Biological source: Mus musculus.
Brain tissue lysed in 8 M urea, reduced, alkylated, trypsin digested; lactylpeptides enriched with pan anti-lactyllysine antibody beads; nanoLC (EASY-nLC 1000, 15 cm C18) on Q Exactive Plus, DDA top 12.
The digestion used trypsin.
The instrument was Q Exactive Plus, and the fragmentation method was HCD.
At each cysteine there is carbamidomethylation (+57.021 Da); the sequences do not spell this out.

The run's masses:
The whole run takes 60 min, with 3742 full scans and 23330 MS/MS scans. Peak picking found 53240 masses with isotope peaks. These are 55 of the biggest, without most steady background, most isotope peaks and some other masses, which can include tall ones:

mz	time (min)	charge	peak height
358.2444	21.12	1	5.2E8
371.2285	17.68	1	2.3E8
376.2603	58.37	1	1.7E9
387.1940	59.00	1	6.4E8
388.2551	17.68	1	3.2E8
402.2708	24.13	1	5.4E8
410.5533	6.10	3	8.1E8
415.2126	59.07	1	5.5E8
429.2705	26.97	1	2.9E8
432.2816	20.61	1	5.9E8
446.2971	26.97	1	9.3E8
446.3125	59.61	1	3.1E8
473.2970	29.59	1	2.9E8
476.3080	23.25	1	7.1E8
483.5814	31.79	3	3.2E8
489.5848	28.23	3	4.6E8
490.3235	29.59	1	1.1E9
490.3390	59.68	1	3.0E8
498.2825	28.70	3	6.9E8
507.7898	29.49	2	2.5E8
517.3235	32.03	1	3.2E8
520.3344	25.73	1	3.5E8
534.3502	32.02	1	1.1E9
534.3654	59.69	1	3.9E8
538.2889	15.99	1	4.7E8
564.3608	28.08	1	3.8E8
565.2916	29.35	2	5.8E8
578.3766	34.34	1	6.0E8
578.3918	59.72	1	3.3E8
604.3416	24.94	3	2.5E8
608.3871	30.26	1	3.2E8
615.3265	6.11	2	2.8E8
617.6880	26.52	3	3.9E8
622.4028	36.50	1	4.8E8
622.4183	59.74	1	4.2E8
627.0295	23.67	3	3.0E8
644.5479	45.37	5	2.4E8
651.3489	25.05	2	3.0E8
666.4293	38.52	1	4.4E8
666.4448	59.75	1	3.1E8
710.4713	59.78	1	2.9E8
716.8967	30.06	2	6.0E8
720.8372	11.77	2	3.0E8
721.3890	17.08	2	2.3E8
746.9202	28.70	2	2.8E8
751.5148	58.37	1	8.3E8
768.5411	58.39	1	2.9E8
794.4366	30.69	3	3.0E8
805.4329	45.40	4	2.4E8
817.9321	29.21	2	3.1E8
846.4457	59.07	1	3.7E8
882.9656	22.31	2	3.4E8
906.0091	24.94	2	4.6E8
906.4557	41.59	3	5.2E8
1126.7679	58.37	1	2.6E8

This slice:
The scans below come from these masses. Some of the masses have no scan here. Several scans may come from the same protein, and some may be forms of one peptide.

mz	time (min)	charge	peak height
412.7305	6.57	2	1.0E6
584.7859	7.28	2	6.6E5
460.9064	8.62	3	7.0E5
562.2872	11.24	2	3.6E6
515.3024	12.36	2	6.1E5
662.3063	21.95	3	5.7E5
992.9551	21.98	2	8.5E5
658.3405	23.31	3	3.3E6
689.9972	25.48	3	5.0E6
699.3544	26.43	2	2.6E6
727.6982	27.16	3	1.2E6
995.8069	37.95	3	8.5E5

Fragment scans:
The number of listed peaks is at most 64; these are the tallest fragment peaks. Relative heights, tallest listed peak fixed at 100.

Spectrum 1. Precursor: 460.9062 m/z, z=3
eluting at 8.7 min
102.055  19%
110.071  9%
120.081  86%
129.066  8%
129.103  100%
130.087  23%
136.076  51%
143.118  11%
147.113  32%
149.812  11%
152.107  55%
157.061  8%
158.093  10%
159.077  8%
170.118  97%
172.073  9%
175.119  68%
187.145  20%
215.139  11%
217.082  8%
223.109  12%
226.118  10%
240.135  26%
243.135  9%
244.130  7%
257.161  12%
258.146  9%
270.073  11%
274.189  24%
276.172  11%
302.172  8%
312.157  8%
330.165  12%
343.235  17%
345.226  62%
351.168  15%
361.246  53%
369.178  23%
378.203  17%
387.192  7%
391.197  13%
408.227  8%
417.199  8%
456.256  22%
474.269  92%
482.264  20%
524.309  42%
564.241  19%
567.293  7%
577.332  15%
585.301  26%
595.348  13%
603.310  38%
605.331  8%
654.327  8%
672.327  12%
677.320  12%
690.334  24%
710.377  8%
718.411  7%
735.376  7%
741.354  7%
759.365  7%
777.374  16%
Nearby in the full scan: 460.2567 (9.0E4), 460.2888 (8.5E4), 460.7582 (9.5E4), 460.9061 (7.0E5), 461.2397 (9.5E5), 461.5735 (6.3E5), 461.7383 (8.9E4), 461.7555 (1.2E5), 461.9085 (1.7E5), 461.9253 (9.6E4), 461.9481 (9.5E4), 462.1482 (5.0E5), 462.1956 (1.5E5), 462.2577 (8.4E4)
Possible sequences: {"EKELGNDAYK(+86.04)K": 0.90}
Source protein: Stress-induced-phosphoprotein 1 (Stip1, Q60864)
Ions assigned: 102.06: a1+; 129.10: y1-H2O+; 130.09: y1-NH3+; 136.08: immonium Y; 147.11: y1+; 240.14: b2-H2O+; 258.15: b2+; 343.24: y2-H2O+; 361.25: y2+; 369.18: b3-H2O+; 387.19: b3+; 482.26: b4-H2O+; 524.31: y3+; 595.35: y4+; 710.38: y5+

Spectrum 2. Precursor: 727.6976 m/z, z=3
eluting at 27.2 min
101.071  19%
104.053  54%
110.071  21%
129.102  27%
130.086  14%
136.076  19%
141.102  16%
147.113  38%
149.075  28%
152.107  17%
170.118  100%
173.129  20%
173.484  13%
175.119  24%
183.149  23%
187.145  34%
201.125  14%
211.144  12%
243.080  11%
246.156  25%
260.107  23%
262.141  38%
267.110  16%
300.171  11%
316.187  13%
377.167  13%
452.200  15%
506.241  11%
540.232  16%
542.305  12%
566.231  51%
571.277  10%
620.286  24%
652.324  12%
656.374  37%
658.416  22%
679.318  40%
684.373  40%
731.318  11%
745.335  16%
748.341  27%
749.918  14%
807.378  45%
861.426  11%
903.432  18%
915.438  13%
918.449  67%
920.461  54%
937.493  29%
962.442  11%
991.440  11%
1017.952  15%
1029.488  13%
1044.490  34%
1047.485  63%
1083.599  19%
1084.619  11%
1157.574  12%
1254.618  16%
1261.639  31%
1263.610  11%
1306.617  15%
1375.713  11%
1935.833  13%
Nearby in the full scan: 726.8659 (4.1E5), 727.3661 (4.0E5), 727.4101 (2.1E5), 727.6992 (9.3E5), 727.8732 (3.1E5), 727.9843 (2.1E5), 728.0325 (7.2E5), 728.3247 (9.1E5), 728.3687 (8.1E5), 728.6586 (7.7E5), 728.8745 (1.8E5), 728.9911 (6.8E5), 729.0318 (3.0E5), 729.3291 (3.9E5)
Possible sequences: {"HEANNLQLK(+86.04)EGLQNMEAR": 0.90}
Source protein: Stress-induced-phosphoprotein 1 (Stip1, Q60864)
Ions assigned: 101.07: immonium Q; 104.05: immonium M; 110.07: immonium H; 175.12: y1+; 246.16: y2+; 267.11: b2+; 506.24: y4+; 566.23: b5+; 620.29: y5+; 652.32: b11-NH3++; 679.32: b6+; 731.32: y6-NH3+; 748.34: y6+; 807.38: b7+; 861.43: y7+; 903.43: b8-NH3+; 918.45: y8+; 920.46: b8+; 1029.49: y9-H2O+; 1047.49: y9+

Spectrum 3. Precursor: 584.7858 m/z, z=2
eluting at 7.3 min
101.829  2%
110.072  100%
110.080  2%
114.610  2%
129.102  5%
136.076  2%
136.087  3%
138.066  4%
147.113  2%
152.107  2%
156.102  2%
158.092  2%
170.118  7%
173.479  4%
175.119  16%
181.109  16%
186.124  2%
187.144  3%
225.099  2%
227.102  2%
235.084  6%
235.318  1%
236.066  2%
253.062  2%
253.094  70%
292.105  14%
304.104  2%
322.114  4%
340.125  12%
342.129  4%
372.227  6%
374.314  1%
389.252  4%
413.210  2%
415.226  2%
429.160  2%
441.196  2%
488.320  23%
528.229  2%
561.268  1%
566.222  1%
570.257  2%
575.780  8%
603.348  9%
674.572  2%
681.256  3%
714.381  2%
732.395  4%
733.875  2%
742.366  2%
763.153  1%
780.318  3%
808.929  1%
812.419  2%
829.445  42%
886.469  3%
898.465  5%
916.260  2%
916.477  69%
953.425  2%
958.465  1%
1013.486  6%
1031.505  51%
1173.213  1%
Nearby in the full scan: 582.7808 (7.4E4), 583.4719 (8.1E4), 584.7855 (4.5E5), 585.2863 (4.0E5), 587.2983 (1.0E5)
Possible sequences: {"HDSPEDVK(+86.04)R": 0.90}
Source protein: Stress-induced-phosphoprotein 1 (Stip1, Q60864)
Ions assigned: 110.07: immonium H; 158.09: y1-NH3+; 175.12: y1+; 225.10: a2+; 227.10: int(PE); 235.08: b2-H2O+; 253.09: b2+; 322.11: b3-H2O+; 340.13: b3+; 342.13: int(PED); 372.23: y2-NH3+; 389.25: y2+; 415.23: y6++; 429.16: int(DSPE); 441.20: int(PEDV); 488.32: y3+; 566.22: b5+; 575.78: precursor-H2O++; 603.35: y4+; 681.26: b6+; 714.38: y5-H2O+; 732.40: y5+; 780.32: b7+; 812.42: y6-NH3+; 829.45: y6+; 898.47: y7-H2O+; 916.48: y7+; 1013.49: y8-H2O+; 1031.51: y8+

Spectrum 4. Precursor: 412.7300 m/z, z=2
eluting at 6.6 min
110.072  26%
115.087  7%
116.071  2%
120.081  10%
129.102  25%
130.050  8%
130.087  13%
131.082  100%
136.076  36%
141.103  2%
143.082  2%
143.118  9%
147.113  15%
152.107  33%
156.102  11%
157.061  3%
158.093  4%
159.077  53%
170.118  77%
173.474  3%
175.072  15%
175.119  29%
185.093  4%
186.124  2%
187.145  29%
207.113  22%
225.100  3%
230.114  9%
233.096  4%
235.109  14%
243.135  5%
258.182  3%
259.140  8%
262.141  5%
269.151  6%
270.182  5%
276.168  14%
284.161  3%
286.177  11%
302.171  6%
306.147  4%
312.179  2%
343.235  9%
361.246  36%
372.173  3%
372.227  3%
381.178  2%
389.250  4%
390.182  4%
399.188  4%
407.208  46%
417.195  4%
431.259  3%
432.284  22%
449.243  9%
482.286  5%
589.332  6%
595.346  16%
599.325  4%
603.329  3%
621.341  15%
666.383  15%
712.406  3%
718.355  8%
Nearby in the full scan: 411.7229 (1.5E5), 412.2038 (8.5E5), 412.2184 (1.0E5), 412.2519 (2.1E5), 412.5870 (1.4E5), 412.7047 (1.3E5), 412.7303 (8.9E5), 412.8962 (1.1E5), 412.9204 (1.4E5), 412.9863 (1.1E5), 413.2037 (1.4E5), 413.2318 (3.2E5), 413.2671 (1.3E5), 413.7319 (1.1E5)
Possible sequences: {"SAAYAK(+86.04)K": 0.90}
Source protein: Stress-induced-phosphoprotein 1 (Stip1, Q60864)
Ions assigned: 129.10: y1-H2O+; 130.09: y1-NH3+; 131.08: a2+; 136.08: immonium Y; 147.11: y1+; 159.08: b2+; 230.11: b3+; 306.15: int(AAY); 343.24: y2-H2O+; 361.25: y2+; 432.28: y3+; 449.24: int(YAK(+86.04)); 595.35: y4+; 666.38: y5+

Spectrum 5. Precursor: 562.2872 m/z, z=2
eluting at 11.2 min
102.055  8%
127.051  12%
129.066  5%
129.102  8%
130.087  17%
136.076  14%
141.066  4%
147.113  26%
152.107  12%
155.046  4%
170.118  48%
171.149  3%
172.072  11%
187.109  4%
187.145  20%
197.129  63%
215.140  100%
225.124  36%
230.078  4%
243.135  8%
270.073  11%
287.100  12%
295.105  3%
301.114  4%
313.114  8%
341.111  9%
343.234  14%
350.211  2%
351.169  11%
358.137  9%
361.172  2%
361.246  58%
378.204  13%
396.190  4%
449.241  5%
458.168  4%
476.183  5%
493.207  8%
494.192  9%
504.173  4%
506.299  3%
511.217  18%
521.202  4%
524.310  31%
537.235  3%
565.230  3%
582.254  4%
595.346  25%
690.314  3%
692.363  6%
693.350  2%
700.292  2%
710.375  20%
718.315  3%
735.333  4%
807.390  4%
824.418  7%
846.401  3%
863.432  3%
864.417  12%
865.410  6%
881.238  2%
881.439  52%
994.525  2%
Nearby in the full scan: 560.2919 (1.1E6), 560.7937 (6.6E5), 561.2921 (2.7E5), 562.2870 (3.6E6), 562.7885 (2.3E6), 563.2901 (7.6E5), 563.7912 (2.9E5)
Compared with scan 1, this peptide measures about 257.14 Da lighter. Shared peaks include that scan's y1+, y2+, y3+, y4+ and y5+.
Possible sequences: {"ELGNDAYK(+86.04)K": 0.90}
Source protein: Stress-induced-phosphoprotein 1 (Stip1, Q60864)
Ions assigned: 102.06: a1+; 129.10: y1-H2O+; 130.09: y1-NH3+; 136.08: immonium Y; 147.11: y1+; 172.07: int(GN); 215.14: a2+; 225.12: b2-H2O+; 230.08: int(ND); 243.14: b2+; 287.10: int(GND); 301.11: int(NDA); 343.23: y2-H2O+; 350.21: int(YK(+86.04)-CO); 358.14: int(GNDA); 361.25: y2+; 378.20: int(YK(+86.04)); 396.19: b4-H2O+; 449.24: int(AYK(+86.04)); 506.30: y3-H2O+; 511.22: b5-H2O+; 524.31: y3+; 582.25: b6-H2O+; 595.35: y4+; 692.36: y5-H2O+; 693.35: y5-NH3+; 710.38: y5+; 807.39: y6-NH3+; 824.42: y6+; 863.43: y7-H2O+; 864.42: y7-NH3+; 881.44: y7+; 994.53: y8+

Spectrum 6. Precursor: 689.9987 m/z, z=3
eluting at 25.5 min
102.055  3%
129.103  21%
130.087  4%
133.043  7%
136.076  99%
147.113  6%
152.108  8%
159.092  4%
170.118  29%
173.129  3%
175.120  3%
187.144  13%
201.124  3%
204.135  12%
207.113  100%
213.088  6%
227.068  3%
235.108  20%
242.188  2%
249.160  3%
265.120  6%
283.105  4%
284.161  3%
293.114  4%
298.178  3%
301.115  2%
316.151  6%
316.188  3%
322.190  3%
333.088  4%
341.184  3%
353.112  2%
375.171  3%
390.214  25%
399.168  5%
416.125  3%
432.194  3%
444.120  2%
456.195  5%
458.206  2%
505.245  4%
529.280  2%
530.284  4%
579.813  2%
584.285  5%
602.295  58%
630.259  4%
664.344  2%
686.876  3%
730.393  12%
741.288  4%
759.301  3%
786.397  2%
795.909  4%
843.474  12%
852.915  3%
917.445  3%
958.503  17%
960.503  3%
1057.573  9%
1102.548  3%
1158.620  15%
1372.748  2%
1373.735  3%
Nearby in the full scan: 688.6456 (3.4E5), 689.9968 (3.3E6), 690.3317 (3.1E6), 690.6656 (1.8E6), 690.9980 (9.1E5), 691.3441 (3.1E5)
Possible sequences: {"AYEDGCK(+86.04)TVDLKPDWGK": 0.90}
Source protein: Stress-induced-phosphoprotein 1 (Stip1, Q60864)
Ions assigned: 102.06: immonium E; 129.10: y1-H2O+; 130.09: y1-NH3+; 133.04: immonium C(cam); 136.08: immonium Y; 147.11: y1+; 159.09: immonium W; 173.13: int(TV-CO); 201.12: int(TV); 204.14: y2+; 207.11: a2+; 213.09: int(PD); 235.11: b2+; 242.19: int(LK); 265.12: int(YE-CO); 293.11: int(YE); 298.18: int(K(+86.04)T-H2O); 316.15: int(TVD); 316.19: int(K(+86.04)T); 333.09: int(DGC); 341.18: int(KPD); 375.17: int(CK(+86.04)); 390.21: y3+; 399.17: int(PDW); 432.19: int(GCK(+86.04)); 505.25: y4+; 530.28: int(K(+86.04)TVD); 579.81: y10++; 584.29: y5-H2O+; 602.30: y5+; 686.88: y11++; 730.39: y6+; 786.40: y13-H2O++; 843.47: y7+; 852.92: y14++; 917.45: y15++; 958.50: y8+; 1057.57: y9+; 1158.62: y10+; 1372.75: y11+

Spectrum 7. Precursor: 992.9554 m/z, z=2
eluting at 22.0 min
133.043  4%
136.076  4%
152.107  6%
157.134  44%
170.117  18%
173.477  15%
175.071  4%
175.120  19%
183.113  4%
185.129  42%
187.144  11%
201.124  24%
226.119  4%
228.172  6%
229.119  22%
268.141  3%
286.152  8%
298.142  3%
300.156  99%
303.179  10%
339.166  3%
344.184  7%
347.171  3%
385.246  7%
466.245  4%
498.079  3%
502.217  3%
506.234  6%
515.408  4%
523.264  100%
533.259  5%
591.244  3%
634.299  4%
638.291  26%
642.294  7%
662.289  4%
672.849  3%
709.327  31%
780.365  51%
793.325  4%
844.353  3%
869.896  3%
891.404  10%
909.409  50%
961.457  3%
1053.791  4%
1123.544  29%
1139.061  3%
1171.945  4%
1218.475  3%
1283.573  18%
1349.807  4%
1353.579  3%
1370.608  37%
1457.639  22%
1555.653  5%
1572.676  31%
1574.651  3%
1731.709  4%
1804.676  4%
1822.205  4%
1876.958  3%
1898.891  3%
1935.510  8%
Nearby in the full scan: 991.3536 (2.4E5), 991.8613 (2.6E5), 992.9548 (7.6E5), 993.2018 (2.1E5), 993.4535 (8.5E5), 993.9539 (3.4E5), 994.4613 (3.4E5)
Possible sequences: {"ALDLDSSCK(+86.04)EAADGYQR": 0.90}
Source protein: Stress-induced-phosphoprotein 1 (Stip1, Q60864)
Ions assigned: 133.04: immonium C(cam); 136.08: immonium Y; 157.13: a2+; 175.07: int(SS); 175.12: y1+; 185.13: b2+; 201.12: int(LD-CO); 229.12: int(LD); 286.15: y2-NH3+; 300.16: b3+; 303.18: y2+; 344.18: int(K(+86.04)E); 466.25: y3+; 506.23: y4-NH3+; 523.26: y4+; 591.24: int(SCK(+86.04)E); 638.29: y5+; 642.29: y10++; 709.33: y6+; 780.37: y7+; 844.35: b8-H2O+; 891.40: y8-H2O+; 909.41: y8+; 1123.54: y9+; 1283.57: y10+; 1353.58: y11-NH3+; 1370.61: y11+; 1457.64: y12+; 1572.68: y13+

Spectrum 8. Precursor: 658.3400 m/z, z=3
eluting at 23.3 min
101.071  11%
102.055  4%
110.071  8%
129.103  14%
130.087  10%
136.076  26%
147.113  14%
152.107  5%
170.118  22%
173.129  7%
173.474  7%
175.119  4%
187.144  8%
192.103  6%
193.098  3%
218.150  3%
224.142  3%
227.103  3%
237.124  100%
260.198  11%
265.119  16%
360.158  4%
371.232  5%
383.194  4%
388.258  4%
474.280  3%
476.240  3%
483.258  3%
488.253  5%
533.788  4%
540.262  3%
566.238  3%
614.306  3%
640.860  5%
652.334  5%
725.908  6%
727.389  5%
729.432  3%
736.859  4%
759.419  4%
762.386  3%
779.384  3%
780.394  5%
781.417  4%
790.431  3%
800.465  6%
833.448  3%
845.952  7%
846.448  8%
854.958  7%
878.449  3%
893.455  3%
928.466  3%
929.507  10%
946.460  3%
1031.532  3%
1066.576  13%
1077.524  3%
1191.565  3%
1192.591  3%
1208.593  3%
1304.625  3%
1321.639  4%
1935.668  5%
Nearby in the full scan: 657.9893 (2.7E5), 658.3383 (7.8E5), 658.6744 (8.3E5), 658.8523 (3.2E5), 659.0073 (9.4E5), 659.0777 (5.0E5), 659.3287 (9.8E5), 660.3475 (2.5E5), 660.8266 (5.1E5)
Possible sequences: {"TYEEGLK(+86.04)HEANNLQLK": 0.90}
Source protein: Stress-induced-phosphoprotein 1 (Stip1, Q60864)
Ions assigned: 101.07: immonium Q; 102.06: immonium E; 110.07: immonium H; 129.10: y1-H2O+; 130.09: y1-NH3+; 136.08: immonium Y; 147.11: y1+; 237.12: a2+; 260.20: y2+; 265.12: b2+; 371.23: y3-NH3+; 388.26: y3+; 533.79: y9++; 640.86: y10++; 652.33: precursor-H2O+++; 725.91: y12++; 729.43: y6+; 781.42: y13-H2O++; 790.43: y13++; 800.47: y7+; 845.95: y14-H2O++; 846.45: y14-H2O++ M+1; 854.96: y14++; 929.51: y8+; 1066.58: y9+

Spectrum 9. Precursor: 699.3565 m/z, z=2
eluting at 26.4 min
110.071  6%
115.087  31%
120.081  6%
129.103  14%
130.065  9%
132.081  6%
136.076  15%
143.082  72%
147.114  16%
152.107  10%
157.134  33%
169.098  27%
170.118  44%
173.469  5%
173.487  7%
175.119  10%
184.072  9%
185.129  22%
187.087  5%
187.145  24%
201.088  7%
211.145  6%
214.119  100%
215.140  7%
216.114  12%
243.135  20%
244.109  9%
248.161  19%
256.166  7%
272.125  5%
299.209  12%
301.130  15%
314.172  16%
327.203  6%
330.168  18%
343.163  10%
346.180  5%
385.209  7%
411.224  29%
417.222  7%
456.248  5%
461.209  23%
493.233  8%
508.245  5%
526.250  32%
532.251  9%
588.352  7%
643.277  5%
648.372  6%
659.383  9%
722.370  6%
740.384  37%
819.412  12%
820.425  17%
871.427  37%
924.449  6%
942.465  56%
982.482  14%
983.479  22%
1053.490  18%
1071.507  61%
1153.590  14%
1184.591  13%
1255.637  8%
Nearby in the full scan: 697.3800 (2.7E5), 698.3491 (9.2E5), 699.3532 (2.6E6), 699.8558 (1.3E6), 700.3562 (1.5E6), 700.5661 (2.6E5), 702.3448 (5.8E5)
Possible sequences: {"AAALEAMK(+86.04)DYTK": 0.90}
Source protein: Stress-induced-phosphoprotein 1 (Stip1, Q60864)
Ions assigned: 115.09: a2+; 129.10: y1-H2O+; 136.08: immonium Y; 143.08: b2+; 147.11: y1+; 157.13: int(AL-CO); 185.13: int(AL); 201.09: int(EA); 214.12: b3+; 215.14: int(LE-CO); 243.14: int(LE); 248.16: y2+; 256.17: int(AAL); 299.21: a4+; 314.17: int(ALE); 327.20: b4+; 330.17: int(K(+86.04)D); 346.18: int(MK(+86.04)); 385.21: int(AALE); 411.22: y3+; 456.25: b5+; 461.21: int(MK(+86.04)D); 493.23: int(K(+86.04)DY); 508.25: y4-H2O+; 526.25: y4+; 722.37: y5-H2O+; 740.38: y5+; 871.43: y6+; 924.45: y7-H2O+; 942.47: y7+; 1053.49: y8-H2O+; 1071.51: y8+; 1184.59: y9+; 1255.64: y10+

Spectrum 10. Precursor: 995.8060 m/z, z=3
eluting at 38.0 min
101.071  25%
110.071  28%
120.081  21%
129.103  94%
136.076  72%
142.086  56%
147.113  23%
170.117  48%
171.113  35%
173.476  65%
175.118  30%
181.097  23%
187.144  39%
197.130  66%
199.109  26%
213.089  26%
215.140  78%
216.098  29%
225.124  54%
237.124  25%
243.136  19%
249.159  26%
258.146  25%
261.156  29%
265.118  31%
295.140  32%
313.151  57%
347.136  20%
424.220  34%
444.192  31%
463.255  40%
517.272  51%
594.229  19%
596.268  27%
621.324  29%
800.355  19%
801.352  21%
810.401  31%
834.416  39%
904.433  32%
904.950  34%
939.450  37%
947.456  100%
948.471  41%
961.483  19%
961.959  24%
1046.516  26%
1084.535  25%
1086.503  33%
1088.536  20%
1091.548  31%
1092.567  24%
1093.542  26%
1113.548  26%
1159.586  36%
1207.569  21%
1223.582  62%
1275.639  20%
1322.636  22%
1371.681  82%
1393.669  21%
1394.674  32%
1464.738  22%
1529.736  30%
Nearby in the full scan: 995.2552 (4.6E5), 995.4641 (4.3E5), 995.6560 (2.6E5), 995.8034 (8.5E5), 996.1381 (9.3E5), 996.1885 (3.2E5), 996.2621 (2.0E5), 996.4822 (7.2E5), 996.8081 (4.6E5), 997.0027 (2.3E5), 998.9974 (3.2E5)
Possible sequences: {"ELDPTNMTYITNQAAVHFEK(+86.04)GDYNK": 0.90}
Source protein: Stress-induced-phosphoprotein 1 (Stip1, Q60864)
Ions assigned: 101.07: immonium Q; 110.07: immonium H; 120.08: immonium F; 129.10: y1-H2O+; 136.08: immonium Y; 147.11: y1+; 215.14: a2+; 225.12: b2-H2O+; 243.14: b2+; 261.16: y2+; 295.14: int(PTN-H2O); 313.15: int(PTN); 347.14: int(TNM); 424.22: y3+; 444.19: int(PTNM); 596.27: y5+; 801.35: b7+; 810.40: y6+; 904.43: y15++; 939.45: y7+; 1084.54: y18-NH3++; 1086.50: y8+; 1223.58: y9+; 1322.64: y10+; 1393.67: y11+; 1394.67: y11+ M+1; 1464.74: y12+

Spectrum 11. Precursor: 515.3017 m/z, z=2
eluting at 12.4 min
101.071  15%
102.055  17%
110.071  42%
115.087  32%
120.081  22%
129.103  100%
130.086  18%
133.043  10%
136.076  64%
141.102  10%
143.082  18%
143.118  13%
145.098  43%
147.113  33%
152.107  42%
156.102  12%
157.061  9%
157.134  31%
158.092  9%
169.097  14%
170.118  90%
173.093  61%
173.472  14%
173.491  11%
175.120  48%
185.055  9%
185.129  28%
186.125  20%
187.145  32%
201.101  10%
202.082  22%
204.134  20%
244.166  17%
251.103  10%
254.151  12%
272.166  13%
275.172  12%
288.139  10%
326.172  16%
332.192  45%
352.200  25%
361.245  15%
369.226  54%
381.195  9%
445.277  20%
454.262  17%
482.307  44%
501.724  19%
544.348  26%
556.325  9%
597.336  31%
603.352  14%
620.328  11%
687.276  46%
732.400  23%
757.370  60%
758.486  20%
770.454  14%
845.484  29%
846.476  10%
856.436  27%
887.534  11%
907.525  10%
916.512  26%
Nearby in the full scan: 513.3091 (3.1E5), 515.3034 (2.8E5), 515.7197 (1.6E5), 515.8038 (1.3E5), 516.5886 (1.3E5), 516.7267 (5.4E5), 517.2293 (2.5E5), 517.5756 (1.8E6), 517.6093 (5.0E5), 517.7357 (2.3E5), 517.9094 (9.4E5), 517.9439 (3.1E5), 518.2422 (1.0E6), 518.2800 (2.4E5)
Possible sequences: {"IALENQK(+86.04)K": 0.40}
Source protein: Syntaxin-4 (Stx4, P70452), if the peptide is right
Ions assigned: 101.07: immonium Q; 102.06: immonium E; 129.10: y1-H2O+; 130.09: y1-NH3+; 147.11: y1+; 157.13: a2+; 185.13: b2+; 361.25: y2+; 603.35: y4+; 916.51: y7+

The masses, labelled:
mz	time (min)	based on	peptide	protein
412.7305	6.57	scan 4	SAAYAK(+86.04)K	Stip1
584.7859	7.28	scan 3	HDSPEDVK(+86.04)R	Stip1
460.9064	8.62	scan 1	EKELGNDAYK(+86.04)K	Stip1
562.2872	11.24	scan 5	ELGNDAYK(+86.04)K	Stip1
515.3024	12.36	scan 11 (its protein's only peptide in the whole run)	IALENQK(+86.04)K (only a guess)	Stx4, if the peptide is right (rests on one peptide)
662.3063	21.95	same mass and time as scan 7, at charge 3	ALDLDSSCK(+86.04)EAADGYQR	Stip1
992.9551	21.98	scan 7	ALDLDSSCK(+86.04)EAADGYQR	Stip1
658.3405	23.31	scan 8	TYEEGLK(+86.04)HEANNLQLK	Stip1
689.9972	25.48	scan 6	AYEDGCK(+86.04)TVDLKPDWGK	Stip1
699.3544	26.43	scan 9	AAALEAMK(+86.04)DYTK	Stip1
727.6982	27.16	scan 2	HEANNLQLK(+86.04)EGLQNMEAR	Stip1
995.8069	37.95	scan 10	ELDPTNMTYITNQAAVHFEK(+86.04)GDYNK	Stip1

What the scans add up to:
- Scans 1, 2, 3, 4, 5, 6, 7, 8, 9 and 10: 10 peptides of Stress-induced-phosphoprotein 1 (Stip1, Q60864). These scans cover residues 45-51, 57-73, 94-118, 228-238, 253-277, 435-446, 454-470 and 479-487 of its 543 residues.